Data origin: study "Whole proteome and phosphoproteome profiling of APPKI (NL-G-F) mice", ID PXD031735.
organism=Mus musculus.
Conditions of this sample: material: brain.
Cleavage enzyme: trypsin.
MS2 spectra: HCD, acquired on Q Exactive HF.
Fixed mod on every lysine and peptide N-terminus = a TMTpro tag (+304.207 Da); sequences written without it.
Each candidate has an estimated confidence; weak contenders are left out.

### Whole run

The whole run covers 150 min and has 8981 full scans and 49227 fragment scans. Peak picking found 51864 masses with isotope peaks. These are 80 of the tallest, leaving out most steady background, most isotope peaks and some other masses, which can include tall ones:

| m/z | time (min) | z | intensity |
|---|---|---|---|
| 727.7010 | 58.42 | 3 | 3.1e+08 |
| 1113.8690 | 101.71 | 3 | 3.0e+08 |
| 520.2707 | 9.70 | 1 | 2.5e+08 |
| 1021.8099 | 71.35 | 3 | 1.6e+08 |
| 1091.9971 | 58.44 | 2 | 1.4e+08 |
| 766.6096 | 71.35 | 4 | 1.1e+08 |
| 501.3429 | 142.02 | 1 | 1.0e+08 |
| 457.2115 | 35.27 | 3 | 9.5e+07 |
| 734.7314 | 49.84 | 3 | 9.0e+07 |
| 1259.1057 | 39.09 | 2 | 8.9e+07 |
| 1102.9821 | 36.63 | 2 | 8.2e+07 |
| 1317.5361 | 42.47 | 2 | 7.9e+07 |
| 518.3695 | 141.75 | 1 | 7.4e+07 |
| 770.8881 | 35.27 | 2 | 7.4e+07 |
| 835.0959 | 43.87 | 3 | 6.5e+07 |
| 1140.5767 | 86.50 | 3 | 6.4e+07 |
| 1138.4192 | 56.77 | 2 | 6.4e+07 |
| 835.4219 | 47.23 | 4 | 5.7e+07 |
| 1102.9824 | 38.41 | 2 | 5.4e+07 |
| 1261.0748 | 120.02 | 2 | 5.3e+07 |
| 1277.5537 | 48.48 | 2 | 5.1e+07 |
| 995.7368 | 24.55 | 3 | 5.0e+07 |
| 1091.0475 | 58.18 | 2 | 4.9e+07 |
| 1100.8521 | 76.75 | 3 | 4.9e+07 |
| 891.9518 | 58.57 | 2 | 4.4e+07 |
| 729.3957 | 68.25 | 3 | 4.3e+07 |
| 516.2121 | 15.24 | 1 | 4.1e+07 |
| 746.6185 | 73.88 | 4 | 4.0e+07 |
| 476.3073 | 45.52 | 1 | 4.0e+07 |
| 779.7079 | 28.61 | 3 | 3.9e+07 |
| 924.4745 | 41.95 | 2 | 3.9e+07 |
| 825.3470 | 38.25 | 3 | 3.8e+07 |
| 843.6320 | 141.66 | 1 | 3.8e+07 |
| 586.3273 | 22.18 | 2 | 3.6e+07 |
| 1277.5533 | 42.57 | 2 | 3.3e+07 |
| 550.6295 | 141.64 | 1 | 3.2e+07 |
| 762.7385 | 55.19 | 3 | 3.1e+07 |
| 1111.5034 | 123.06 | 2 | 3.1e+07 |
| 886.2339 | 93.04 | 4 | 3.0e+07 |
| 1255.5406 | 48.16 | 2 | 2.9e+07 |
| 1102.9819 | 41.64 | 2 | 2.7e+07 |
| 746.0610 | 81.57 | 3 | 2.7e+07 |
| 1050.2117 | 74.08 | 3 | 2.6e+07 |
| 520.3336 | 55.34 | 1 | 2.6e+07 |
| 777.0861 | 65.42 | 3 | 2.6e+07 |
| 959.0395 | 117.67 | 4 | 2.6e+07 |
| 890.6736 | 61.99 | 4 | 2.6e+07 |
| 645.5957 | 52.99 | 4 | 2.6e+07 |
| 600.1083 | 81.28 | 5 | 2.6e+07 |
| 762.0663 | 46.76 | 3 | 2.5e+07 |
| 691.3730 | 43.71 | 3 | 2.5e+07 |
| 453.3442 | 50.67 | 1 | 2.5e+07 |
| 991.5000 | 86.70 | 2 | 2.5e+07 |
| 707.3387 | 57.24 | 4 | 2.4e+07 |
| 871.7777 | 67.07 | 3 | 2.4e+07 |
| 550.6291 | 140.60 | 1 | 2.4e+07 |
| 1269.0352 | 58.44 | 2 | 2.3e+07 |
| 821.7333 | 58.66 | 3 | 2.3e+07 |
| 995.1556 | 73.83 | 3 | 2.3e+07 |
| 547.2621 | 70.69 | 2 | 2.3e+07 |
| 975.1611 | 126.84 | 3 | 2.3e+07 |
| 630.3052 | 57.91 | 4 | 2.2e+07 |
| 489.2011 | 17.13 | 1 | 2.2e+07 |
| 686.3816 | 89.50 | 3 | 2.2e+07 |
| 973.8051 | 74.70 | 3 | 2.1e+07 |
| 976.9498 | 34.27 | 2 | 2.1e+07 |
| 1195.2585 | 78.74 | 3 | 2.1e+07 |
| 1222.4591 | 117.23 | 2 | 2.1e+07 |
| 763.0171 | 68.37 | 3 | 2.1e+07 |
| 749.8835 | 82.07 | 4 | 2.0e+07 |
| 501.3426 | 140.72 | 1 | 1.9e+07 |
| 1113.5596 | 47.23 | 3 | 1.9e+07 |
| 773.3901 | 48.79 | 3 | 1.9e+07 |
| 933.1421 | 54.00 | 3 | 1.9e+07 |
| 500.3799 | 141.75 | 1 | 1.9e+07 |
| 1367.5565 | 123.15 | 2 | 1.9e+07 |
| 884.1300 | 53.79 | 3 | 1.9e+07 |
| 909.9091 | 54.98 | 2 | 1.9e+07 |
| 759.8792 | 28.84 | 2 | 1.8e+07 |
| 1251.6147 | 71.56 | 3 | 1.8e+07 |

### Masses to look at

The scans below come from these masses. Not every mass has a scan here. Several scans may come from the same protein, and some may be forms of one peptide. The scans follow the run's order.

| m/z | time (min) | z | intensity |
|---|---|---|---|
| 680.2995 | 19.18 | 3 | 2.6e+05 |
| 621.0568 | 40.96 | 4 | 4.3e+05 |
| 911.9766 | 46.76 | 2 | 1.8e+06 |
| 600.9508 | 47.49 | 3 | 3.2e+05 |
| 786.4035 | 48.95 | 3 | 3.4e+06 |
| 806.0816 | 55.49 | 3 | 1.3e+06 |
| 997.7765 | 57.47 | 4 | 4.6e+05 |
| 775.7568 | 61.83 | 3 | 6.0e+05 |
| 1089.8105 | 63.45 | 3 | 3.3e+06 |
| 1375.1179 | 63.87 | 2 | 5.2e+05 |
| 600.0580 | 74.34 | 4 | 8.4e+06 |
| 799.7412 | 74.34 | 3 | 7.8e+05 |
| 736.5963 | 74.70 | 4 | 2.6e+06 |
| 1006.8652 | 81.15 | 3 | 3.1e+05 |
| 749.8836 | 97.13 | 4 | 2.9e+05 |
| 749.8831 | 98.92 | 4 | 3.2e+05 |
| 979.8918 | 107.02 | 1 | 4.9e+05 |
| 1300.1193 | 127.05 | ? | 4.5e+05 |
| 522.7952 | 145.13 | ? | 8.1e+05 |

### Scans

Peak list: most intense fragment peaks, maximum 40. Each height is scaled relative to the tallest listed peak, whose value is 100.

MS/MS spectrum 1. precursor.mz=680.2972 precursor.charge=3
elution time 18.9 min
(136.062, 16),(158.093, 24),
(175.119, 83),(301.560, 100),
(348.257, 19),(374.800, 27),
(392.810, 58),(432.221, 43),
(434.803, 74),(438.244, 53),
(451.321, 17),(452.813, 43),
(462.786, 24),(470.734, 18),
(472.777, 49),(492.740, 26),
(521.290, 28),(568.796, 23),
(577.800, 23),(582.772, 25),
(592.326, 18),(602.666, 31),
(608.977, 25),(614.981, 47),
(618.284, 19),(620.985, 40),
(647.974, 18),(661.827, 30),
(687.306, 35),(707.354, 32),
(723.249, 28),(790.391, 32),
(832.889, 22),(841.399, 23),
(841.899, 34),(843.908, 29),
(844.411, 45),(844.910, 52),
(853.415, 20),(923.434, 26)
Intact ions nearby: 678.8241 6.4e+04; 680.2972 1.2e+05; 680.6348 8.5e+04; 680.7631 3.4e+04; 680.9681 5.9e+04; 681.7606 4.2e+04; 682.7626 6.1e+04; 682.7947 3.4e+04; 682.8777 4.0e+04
Plausible peptides:
1) SEADT(ph)LPRS(ph)GEQER, probability 99%
From: Hepatic and glial cell adhesion molecule (Hepacam, Q640R3)
Peak labels:
- 175.12: y1
- 432.22: y3
- 618.28: y5
- 521.29: b2
- 592.33: b3
- 707.35: b4
- 158.09: y1-NH3
- 687.31: y6-H3PO4
- 470.73: y8-H3PO4^2
- 790.39: b5-H3PO4

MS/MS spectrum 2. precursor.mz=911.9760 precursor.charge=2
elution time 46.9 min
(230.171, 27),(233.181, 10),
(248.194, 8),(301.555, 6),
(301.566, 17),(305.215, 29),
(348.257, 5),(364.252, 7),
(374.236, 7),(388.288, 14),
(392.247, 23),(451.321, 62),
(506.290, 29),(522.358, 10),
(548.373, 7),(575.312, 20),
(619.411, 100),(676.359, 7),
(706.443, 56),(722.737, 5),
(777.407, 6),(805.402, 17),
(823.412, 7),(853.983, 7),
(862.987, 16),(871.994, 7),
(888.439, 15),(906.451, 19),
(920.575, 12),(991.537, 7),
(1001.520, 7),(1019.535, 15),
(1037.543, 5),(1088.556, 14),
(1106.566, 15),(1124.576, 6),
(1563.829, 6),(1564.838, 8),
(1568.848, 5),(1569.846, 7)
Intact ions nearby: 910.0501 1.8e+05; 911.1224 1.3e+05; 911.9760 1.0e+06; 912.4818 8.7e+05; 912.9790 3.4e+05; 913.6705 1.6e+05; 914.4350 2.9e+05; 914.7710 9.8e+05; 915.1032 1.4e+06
Plausible peptides:
1) SNS(ph)TETLSPAK, probability 85%
2) SNST(ph)ETLSPAK, probability 10%
The doubt is over which residue is modified.
From: Disintegrin and metalloproteinase domain-containing protein 22 (Adam22, Q9R1V6)
Peak labels, taking the likeliest candidate:
- 451.32: y1
- 522.36: y2
- 619.41: y3
- 706.44: y4
- 920.58: y6
- 392.25: b1
- 506.29: b2
- 575.31: b3-H3PO4
- 676.36: b4-H3PO4
- 805.40: b5-H3PO4
- 906.45: b6-H3PO4
- 1019.54: b7-H3PO4
- 1106.57: b8-H3PO4
- 364.25: a1
- 862.99: parent-H3PO4^2
- 305.22: whole tag

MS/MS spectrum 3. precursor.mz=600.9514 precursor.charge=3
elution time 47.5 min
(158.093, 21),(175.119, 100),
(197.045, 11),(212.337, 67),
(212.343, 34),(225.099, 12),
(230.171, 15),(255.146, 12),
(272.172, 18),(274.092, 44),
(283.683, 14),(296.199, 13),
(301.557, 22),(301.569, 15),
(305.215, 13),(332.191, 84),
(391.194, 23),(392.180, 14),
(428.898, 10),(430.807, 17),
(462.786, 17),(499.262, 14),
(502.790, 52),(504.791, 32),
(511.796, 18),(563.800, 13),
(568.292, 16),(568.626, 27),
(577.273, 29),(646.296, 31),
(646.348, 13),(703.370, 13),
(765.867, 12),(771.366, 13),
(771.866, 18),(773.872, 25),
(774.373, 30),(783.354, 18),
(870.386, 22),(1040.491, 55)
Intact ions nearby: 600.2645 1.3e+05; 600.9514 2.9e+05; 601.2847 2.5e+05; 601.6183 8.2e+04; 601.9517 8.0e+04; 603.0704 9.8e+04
Plausible peptides: not identified

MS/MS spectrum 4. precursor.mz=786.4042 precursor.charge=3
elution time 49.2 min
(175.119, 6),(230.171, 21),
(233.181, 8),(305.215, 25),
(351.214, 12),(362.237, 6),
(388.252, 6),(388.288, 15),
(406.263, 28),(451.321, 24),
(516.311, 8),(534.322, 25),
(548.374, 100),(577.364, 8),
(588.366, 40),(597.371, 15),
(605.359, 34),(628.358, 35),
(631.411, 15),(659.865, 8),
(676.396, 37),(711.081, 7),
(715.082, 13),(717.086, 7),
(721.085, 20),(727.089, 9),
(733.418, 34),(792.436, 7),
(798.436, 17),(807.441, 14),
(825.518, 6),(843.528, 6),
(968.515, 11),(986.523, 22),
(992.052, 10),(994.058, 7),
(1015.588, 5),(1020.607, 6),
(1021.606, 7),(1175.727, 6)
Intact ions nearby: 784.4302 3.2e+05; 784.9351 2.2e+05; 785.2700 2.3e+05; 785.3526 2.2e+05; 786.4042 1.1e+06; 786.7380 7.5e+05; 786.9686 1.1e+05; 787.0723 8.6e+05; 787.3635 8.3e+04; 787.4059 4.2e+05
Plausible peptides:
1) TQAAGPSS(ph)PPRPPT(ph)PK, probability 85%
2) TQAAGPS(ph)SPPRPPT(ph)PK, probability 10%
The doubt is over which residue is modified.
From: DNA repair protein XRCC1 (Xrcc1, Q60596)
Peak labels, taking the likeliest candidate:
- 451.32: y1
- 548.37: y2
- 406.26: b1
- 534.32: b2
- 605.36: b3
- 676.40: b4
- 733.42: b5
- 631.41: y3-H3PO4
- 825.52: y5-H3PO4
- 1175.73: y8-H3PO4
- 588.37: y8-H3PO4^2
- 516.31: b2-H2O
- 986.52: b8-H3PO4
- 577.36: a3
- 351.21: internal-PPR
- 305.22: whole tag

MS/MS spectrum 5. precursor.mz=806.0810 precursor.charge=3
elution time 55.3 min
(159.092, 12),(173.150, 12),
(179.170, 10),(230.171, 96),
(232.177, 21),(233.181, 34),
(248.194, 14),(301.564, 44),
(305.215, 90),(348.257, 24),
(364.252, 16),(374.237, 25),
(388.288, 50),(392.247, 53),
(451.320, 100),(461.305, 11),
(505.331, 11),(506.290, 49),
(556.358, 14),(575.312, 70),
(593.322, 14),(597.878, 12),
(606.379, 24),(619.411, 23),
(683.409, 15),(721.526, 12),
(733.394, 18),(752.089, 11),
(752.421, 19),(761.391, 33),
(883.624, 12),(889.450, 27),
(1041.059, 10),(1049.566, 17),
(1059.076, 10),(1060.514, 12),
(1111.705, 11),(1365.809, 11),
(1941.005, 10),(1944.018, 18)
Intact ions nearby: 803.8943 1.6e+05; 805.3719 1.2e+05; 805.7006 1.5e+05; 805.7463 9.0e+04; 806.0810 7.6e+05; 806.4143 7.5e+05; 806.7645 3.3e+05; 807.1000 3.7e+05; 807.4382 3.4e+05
Plausible peptides:
1) SNS(ph)WQGNM(ox)GGNKK, probability 99%
From: Disintegrin and metalloproteinase domain-containing protein 22 (Adam22, Q9R1V6)
Peak labels:
- 451.32: y1
- 883.62: y2
- 1111.71: y5
- 556.36: y5^2
- 392.25: b1
- 506.29: b2
- 1365.81: y8-CH4SO
- 575.31: b3-H3PO4
- 761.39: b4-H3PO4
- 889.45: b5-H3PO4
- 1060.51: b7-H3PO4
- 364.25: a1
- 159.09: imm W
- 305.22: whole tag

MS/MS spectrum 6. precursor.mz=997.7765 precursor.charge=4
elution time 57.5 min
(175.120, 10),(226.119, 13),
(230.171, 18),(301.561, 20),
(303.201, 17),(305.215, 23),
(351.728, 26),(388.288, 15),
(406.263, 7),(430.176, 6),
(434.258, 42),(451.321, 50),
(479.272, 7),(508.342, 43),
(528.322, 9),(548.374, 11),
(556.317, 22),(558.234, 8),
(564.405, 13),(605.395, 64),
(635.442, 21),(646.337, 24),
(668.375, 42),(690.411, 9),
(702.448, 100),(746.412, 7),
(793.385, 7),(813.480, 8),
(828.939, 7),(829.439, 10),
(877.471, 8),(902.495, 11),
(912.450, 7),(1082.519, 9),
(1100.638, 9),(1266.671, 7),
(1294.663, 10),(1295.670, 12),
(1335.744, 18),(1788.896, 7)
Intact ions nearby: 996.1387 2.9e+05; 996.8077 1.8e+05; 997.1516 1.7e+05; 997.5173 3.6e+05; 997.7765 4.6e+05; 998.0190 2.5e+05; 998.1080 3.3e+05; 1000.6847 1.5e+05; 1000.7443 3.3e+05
Plausible peptides:
1) EPDSSKT(ph)PPQRPPPQGGPGQPQGM(ox)QPPGK picked at isotope +2, probability 65%
2) EPDS(ph)SKTPPQRPPPQGGPGQPQGM(ox)QPPGK picked at isotope +2, probability 15%
3) EPDSS(ph)KTPPQRPPPQGGPGQPQGM(ox)QPPGK picked at isotope +2, probability 10%
The doubt is over which residue is modified.
From: Synapsin-2 (Syn2, Q64332)
Peak labels, taking the likeliest candidate:
- 451.32: y1
- 508.34: y2
- 605.40: y3
- 303.20: y3^2
- 702.45: y4
- 351.73: y4^2
- 434.26: b1
- 646.34: b3
- 813.48: y5-NH3
- 1335.74: b7-H3PO4
- 668.38: b7-H3PO4^2
- 406.26: a1
- 226.12: internal-PQ
- 430.18: internal-PQGM(ox)
- 479.27: internal-PPQR
- 558.23: internal-PQGM(ox)Q
- 305.22: whole tag

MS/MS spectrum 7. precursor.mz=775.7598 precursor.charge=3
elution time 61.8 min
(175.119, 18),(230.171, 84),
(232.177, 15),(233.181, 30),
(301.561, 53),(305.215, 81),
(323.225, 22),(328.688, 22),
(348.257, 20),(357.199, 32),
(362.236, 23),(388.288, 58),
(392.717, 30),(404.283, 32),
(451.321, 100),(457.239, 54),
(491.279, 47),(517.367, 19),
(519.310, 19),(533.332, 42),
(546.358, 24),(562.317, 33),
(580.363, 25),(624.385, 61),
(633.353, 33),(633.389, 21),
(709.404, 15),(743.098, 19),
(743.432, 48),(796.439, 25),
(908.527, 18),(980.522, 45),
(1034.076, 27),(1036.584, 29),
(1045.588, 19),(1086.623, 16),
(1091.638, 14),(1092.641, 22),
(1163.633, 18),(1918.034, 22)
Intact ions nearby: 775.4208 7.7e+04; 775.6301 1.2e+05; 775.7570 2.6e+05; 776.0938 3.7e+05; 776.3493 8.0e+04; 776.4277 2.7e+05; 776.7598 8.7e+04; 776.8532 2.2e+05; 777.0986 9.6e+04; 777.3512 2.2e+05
Plausible peptides:
1) GEAAKLS(ph)PSSEEK, probability 99%
From: DnaJ homolog subfamily B member 2 (Dnajb2, Q9QYI5)
Peak labels:
- 451.32: y1
- 580.36: y2
- 709.40: y3
- 796.44: y4
- 980.52: y6
- 362.24: b1
- 491.28: b2
- 562.32: b3
- 633.35: b4
- 533.33: b5^2
- 624.39: b7-H3PO4^2
- 743.10: parent-H3PO4^3
- 305.22: whole tag
- 743.43: parent-H3PO4^3+i

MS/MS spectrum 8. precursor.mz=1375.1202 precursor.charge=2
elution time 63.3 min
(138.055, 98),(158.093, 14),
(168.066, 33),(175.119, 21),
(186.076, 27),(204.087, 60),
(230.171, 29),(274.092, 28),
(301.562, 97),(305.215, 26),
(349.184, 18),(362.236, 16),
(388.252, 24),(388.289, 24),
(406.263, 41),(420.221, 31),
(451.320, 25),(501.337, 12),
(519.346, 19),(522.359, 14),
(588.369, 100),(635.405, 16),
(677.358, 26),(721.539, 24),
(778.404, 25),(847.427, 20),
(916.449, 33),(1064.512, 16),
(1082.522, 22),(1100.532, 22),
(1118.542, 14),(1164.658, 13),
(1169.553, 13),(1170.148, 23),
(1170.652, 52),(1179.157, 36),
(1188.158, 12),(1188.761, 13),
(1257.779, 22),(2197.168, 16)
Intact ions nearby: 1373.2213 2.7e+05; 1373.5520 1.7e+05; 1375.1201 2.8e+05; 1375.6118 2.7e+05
Plausible peptides:
1) TLS(ph)PAKS(ph)PSS(ph)S(ph)TGSIASSR, probability 50%
2) TLS(ph)PAKS(ph)PS(ph)SS(ph)TGSIASSR, probability 20%
3) TLS(ph)PAKSPS(ph)S(ph)S(ph)TGSIASSR, probability 15%
4) something unlisted, probability 15%
The doubt is over which residue is modified.
From: Disintegrin and metalloproteinase domain-containing protein 22 (Adam22, Q9R1V6)
Peak labels, taking the likeliest candidate:
- 175.12: y1
- 349.18: y3
- 420.22: y4
- 677.36: y7
- 778.40: y8
- 406.26: b1
- 519.35: b2
- 158.09: y1-NH3
- 847.43: y9-H3PO4
- 501.34: b2-H2O
- 588.37: b3-H3PO4
- 1188.76: b6-H3PO4
- 305.22: whole tag

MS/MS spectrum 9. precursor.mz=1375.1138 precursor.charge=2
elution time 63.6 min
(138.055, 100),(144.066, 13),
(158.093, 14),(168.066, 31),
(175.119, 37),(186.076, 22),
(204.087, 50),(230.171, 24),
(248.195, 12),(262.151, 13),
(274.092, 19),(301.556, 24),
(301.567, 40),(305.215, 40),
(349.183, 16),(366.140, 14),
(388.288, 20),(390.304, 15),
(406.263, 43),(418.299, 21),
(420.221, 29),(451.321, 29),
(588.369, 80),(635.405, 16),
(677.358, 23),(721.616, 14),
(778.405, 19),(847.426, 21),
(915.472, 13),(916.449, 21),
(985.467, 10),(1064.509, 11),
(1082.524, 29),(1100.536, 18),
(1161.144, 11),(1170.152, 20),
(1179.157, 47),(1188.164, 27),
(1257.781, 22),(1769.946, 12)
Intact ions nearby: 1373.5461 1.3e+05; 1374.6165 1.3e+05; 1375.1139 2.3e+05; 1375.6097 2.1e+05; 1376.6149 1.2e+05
Plausible peptides:
1) TLS(ph)PAKS(ph)PSS(ph)S(ph)TGSIASSR, probability 55%
2) TLS(ph)PAKS(ph)PS(ph)SS(ph)TGSIASSR, probability 20%
3) TLS(ph)PAKSPS(ph)S(ph)S(ph)TGSIASSR, probability 15%
The doubt is over which residue is modified.
From: Disintegrin and metalloproteinase domain-containing protein 22 (Adam22, Q9R1V6)
Peak labels, taking the likeliest candidate:
- 175.12: y1
- 262.15: y2
- 349.18: y3
- 420.22: y4
- 677.36: y7
- 778.41: y8
- 406.26: b1
- 158.09: y1-NH3
- 847.43: y9-H3PO4
- 588.37: b3-H3PO4
- 305.22: whole tag

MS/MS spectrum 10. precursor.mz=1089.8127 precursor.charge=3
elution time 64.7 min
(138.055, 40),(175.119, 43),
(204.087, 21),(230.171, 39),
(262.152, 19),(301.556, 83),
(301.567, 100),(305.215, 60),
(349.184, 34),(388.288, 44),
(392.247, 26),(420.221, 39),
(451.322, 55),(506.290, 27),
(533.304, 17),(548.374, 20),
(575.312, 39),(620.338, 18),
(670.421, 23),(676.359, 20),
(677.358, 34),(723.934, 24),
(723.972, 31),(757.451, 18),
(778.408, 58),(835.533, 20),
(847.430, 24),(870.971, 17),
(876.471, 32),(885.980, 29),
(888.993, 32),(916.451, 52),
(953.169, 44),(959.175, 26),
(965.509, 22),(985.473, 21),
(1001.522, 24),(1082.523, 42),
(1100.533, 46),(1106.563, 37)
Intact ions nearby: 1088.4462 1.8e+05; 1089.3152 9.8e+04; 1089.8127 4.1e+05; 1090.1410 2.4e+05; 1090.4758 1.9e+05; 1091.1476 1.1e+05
Plausible peptides:
1) SNS(ph)TETLS(ph)PAKS(ph)PSSS(ph)TGSIASSR, probability 25%
2) SNS(ph)TET(ph)LS(ph)PAKSPSSS(ph)TGSIASSR, probability 20%
3) SNS(ph)TET(ph)LSPAKS(ph)PSSS(ph)TGSIASSR, probability 20%
4) SNS(ph)TET(ph)LS(ph)PAKS(ph)PSSSTGSIASSR, probability 5%
5) something unlisted, probability 30%
The doubt is over which residue is modified.
From: Disintegrin and metalloproteinase domain-containing protein 22 (Adam22, Q9R1V6), if the peptide is right
Peak labels, taking the likeliest candidate:
- 175.12: y1
- 262.15: y2
- 349.18: y3
- 420.22: y4
- 533.30: y5
- 620.34: y6
- 677.36: y7
- 778.41: y8
- 392.25: b1
- 506.29: b2
- 847.43: y9-H3PO4
- 575.31: b3-H3PO4
- 676.36: b4-H3PO4
- 305.22: whole tag

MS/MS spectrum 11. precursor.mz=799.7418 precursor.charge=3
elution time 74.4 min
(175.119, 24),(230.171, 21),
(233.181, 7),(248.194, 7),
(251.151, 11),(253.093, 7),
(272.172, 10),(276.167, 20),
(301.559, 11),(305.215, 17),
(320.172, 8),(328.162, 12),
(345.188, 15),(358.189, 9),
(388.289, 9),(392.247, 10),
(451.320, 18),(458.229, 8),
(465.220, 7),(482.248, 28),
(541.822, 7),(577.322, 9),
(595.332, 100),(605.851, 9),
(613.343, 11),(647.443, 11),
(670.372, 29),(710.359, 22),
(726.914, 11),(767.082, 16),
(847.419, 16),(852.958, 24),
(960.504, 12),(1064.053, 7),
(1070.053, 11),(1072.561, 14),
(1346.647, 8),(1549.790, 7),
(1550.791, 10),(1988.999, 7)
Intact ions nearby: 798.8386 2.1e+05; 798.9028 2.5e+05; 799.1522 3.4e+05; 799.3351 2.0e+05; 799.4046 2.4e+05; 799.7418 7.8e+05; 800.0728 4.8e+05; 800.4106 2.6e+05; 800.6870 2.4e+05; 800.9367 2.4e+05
Plausible peptides:
1) SKEEQELHDIHS(ph)TR, probability 95%
From: Neuronal membrane glycoprotein M6-a (Gpm6a, P35802)
Peak labels:
- 175.12: y1
- 276.17: y2
- 392.25: b1
- 541.82: b4^2
- 605.85: b5^2
- 670.37: b6^2
- 726.91: b7^2
- 852.96: b9^2
- 345.19: y3-H3PO4
- 482.25: y4-H3PO4
- 595.33: y5-H3PO4
- 710.36: y6-H3PO4
- 847.42: y7-H3PO4
- 960.50: y8-H3PO4
- 1346.65: y11-H3PO4
- 767.08: parent-H3PO4^3
- 251.15: internal-LH
- 253.09: internal-HD
- 305.22: whole tag

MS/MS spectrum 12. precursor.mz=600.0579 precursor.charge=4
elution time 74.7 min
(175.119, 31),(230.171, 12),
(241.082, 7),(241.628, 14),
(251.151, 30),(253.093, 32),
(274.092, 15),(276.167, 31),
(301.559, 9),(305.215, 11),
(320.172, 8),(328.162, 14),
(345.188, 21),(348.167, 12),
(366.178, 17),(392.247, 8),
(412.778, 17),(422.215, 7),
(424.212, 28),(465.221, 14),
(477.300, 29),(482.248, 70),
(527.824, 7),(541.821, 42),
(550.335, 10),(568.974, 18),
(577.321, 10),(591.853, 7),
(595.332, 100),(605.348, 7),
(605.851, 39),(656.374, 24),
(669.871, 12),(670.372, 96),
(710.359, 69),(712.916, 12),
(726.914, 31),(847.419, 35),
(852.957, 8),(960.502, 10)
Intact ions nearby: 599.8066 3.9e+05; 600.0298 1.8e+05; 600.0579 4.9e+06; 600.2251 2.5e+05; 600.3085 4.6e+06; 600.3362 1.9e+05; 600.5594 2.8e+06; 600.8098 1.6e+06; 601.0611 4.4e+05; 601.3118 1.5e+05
Same neutral mass as scan 11, at another charge and at about the same time. Shared peaks include scan 11's b1, b4^2, b5^2, b6^2, b7^2, b9^2, y1 and y2.
Plausible peptides:
1) SKEEQELHDIHS(ph)TR, probability 95%
From: Neuronal membrane glycoprotein M6-a (Gpm6a, P35802)
Peak labels:
- 175.12: y1
- 276.17: y2
- 392.25: b1
- 412.78: b2^2
- 477.30: b3^2
- 541.82: b4^2
- 605.85: b5^2
- 670.37: b6^2
- 726.91: b7^2
- 852.96: b9^2
- 568.97: b9^3
- 345.19: y3-H3PO4
- 482.25: y4-H3PO4
- 241.63: y4-H3PO4^2
- 595.33: y5-H3PO4
- 710.36: y6-H3PO4
- 847.42: y7-H3PO4
- 424.21: y7-H3PO4^2
- 960.50: y8-H3PO4
- 251.15: internal-LH
- 253.09: internal-HD
- 366.18: internal-LHD
- 305.22: whole tag

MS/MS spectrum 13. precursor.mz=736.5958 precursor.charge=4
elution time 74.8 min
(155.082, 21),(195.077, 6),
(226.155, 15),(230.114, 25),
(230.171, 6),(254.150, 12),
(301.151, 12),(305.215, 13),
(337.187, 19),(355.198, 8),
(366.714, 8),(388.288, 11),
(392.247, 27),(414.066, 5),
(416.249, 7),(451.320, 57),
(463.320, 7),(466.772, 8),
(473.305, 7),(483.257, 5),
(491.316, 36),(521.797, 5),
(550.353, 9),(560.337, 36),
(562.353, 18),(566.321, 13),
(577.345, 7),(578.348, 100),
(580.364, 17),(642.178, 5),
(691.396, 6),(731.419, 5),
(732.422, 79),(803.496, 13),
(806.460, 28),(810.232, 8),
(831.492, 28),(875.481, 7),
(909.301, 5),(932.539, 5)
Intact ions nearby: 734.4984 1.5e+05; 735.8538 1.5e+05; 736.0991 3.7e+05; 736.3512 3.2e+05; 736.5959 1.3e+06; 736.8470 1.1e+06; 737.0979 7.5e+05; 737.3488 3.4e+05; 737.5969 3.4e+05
Plausible peptides: no confident match

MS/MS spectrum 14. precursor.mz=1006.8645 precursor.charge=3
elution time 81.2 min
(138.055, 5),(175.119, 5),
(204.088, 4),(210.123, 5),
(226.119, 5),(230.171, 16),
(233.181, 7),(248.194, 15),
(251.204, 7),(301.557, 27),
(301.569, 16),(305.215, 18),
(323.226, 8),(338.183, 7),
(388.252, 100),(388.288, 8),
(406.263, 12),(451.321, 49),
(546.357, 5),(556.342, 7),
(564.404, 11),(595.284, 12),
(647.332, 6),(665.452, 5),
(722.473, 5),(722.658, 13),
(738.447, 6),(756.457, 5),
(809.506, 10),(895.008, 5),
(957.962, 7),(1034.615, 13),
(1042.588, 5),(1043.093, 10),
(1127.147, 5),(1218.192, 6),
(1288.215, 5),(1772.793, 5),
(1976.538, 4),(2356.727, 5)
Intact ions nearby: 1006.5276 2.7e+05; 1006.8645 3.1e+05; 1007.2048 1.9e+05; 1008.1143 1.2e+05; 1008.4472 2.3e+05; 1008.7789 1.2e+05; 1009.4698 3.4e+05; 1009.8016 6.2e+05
Plausible peptides:
1) T(ph)PALS(ph)PQRPLTTQQPQSGTLK picked at isotope +1, probability 25%
2) TPALS(ph)PQRPLTT(ph)QQPQSGTLK picked at isotope +1, probability 20%
3) TPALS(ph)PQRPLT(ph)TQQPQSGTLK picked at isotope +1, probability 15%
4) T(ph)PALSPQRPLTT(ph)QQPQSGTLK picked at isotope +1, probability 15%
5) something unlisted, probability 25%
The doubt is over which residue is modified.
From: Synapsin-2 (Syn2, Q64332), if the peptide is right
Peak labels, taking the likeliest candidate:
- 451.32: y1
- 564.40: y2
- 665.45: y3
- 722.47: y4
- 809.51: y5
- 1034.62: y7
- 1042.59: y16^2
- 556.34: b3-H3PO4
- 305.22: whole tag
- 1043.09: y16^2+i

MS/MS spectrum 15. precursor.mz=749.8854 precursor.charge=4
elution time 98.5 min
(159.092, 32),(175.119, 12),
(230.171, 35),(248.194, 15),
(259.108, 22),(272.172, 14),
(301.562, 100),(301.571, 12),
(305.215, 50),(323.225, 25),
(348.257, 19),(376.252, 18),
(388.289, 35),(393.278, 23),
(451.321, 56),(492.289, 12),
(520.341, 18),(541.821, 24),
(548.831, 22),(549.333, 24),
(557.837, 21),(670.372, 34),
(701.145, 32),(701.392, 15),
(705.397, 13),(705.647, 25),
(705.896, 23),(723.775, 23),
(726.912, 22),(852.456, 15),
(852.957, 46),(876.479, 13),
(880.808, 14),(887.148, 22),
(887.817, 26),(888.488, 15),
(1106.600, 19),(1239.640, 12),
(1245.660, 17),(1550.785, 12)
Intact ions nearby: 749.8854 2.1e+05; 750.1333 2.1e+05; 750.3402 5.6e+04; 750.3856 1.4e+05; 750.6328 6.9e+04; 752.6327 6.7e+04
Compared with scan 11, the neutral mass is about 599.31 Da heavier. Recurring here: scan 11's b4^2, b6^2, b7^2 and b9^2.
Plausible peptides:
1) SKEEQELHDIHS(ph)TRS(ph)K, probability 60%
2) SKEEQELHDIHST(ph)RS(ph)K, probability 25%
The doubt is over which residue is modified.
From: Neuronal membrane glycoprotein M6-a (Gpm6a, P35802)
Peak labels, taking the likeliest candidate:
- 451.32: y1
- 541.82: b4^2
- 670.37: b6^2
- 726.91: b7^2
- 852.96: b9^2
- 520.34: y2-H3PO4
- 305.22: whole tag

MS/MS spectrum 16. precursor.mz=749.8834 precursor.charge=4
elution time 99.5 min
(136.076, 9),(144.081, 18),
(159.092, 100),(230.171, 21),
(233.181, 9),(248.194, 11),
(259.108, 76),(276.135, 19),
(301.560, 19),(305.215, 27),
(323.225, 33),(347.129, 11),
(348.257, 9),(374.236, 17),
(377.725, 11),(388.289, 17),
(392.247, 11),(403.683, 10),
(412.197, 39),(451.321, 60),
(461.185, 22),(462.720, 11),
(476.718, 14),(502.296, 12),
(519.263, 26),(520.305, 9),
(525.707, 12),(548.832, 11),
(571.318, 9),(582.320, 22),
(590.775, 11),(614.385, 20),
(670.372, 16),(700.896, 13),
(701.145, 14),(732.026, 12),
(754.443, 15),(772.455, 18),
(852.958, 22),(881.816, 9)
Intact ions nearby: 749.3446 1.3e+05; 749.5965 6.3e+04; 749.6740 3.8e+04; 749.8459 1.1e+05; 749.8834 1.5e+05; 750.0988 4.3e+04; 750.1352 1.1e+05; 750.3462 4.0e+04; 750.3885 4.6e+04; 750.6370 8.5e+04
Plausible peptides:
1) SKEEQELHDIHS(ph)TRS(ph)K, probability 45%
2) SKEEQELHDIHST(ph)RS(ph)K, probability 25%
3) SKEEQELHDIHS(ph)T(ph)RSK, probability 15%
The doubt is over which residue is modified.
From: Neuronal membrane glycoprotein M6-a (Gpm6a, P35802)
Peak labels, taking the likeliest candidate:
- 451.32: y1
- 392.25: b1
- 670.37: b6^2
- 852.96: b9^2
- 305.22: whole tag

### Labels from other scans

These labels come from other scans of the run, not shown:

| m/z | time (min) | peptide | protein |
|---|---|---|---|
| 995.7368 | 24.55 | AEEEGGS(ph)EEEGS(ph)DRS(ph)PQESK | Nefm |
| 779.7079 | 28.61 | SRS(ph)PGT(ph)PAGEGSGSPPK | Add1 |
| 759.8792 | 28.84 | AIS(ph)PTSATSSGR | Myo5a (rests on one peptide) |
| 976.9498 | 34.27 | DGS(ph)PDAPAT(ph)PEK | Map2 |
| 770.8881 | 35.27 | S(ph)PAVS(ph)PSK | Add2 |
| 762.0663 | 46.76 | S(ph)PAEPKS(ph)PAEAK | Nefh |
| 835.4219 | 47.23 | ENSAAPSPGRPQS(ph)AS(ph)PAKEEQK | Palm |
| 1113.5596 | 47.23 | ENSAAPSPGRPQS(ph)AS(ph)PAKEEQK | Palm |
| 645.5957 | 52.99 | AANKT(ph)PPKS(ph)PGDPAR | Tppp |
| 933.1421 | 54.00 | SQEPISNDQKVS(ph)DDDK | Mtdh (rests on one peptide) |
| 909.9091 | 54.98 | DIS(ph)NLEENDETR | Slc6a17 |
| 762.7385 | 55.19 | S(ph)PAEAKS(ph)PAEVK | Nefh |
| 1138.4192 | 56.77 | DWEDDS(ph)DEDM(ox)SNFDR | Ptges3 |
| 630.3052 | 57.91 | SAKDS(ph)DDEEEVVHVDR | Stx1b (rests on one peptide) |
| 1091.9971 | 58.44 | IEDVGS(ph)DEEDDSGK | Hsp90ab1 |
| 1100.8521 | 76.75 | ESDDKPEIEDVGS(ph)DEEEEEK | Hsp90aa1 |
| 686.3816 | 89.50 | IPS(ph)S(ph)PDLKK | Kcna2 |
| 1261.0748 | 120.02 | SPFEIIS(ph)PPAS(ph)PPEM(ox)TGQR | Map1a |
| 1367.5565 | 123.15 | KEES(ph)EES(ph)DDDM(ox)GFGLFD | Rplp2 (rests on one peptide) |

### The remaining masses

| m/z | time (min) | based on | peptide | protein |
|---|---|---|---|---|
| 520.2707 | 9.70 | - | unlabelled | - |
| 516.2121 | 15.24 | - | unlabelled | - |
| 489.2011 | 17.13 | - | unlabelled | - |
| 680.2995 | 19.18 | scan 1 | SEADT(ph)LPRS(ph)GEQER | Hepacam |
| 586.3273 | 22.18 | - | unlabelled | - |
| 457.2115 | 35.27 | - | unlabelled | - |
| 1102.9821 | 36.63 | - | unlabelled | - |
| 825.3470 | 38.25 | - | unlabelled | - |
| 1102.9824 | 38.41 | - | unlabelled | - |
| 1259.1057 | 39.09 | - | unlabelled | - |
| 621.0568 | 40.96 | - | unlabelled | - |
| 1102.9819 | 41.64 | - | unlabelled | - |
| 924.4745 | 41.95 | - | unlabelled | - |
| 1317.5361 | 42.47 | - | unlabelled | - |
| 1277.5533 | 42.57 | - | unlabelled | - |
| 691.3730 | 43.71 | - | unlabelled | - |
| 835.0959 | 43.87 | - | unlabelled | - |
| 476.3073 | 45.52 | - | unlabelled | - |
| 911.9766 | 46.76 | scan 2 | SNS(ph)TETLSPAK (site uncertain) | Adam22 |
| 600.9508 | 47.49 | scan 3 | unlabelled | - |
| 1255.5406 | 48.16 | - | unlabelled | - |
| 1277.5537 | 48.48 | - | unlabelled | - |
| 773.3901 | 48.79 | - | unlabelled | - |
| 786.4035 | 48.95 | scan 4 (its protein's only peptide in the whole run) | TQAAGPSS(ph)PPRPPT(ph)PK (site uncertain) | Xrcc1 (rests on one peptide) |
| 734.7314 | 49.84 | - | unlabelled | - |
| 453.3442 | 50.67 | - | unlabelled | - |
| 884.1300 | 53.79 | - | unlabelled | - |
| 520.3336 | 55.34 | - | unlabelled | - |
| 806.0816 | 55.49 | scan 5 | SNS(ph)WQGNM(ox)GGNKK | Adam22 |
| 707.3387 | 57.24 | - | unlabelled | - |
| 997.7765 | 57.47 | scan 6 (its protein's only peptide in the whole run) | EPDSSKT(ph)PPQRPPPQGGPGQPQGM(ox)QPPGK picked at isotope +2 (site uncertain) | Syn2 (rests on one peptide) |
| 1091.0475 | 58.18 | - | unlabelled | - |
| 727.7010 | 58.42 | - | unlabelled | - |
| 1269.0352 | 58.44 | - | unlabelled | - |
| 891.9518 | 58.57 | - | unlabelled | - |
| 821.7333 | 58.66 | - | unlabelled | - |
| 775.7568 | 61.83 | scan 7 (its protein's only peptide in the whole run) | GEAAKLS(ph)PSSEEK | Dnajb2 (rests on one peptide) |
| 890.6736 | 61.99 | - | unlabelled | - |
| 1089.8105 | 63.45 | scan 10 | SNS(ph)TETLS(ph)PAKS(ph)PSSS(ph)TGSIASSR (only a guess) | Adam22, if the peptide is right |
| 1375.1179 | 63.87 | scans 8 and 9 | TLS(ph)PAKS(ph)PSS(ph)S(ph)TGSIASSR (site uncertain) | Adam22 |
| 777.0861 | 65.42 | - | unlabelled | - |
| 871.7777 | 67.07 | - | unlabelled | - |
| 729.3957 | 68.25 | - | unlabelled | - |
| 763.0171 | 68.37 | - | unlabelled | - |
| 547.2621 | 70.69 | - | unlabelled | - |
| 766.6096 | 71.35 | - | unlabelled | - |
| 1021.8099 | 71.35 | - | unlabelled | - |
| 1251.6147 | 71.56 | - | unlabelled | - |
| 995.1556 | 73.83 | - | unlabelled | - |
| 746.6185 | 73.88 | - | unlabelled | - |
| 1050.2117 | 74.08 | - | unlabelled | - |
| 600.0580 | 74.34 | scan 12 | SKEEQELHDIHS(ph)TR | Gpm6a |
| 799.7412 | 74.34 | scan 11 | SKEEQELHDIHS(ph)TR | Gpm6a |
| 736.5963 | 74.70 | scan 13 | unlabelled | - |
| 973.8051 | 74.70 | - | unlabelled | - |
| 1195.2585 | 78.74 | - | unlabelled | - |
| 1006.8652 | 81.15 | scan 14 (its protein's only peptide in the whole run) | T(ph)PALS(ph)PQRPLTTQQPQSGTLK picked at isotope +1 (only a guess) | Syn2, if the peptide is right (rests on one peptide) |
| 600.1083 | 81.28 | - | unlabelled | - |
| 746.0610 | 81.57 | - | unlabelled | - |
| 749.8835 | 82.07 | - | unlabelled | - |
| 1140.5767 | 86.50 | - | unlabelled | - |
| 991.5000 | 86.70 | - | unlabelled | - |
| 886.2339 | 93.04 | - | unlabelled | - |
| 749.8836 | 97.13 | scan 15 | SKEEQELHDIHS(ph)TRS(ph)K (site uncertain) | Gpm6a |
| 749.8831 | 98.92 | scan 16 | SKEEQELHDIHS(ph)TRS(ph)K (site uncertain) | Gpm6a |
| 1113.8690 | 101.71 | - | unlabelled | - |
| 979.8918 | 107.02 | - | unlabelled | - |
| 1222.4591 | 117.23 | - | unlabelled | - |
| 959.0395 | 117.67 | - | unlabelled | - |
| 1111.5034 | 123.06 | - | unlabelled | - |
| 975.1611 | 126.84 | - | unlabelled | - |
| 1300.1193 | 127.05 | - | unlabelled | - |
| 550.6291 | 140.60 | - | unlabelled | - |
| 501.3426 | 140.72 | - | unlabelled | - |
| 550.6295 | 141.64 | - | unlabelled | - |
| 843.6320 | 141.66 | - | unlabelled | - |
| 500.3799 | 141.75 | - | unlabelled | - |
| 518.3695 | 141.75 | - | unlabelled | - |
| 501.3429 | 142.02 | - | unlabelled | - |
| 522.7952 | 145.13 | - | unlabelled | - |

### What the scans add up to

- Scans 2, 5, 8 and 9: 3 peptides of Disintegrin and metalloproteinase domain-containing protein 22 (Adam22, Q9R1V6). These scans cover residues 830-842 and 853-876 of its 904 residues. Scan 10 may belong here too.
- Scans 11, 12, 15 and 16: 2 peptides of Neuronal membrane glycoprotein M6-a (Gpm6a, P35802). These scans cover residues 256-271 of its 278 residues.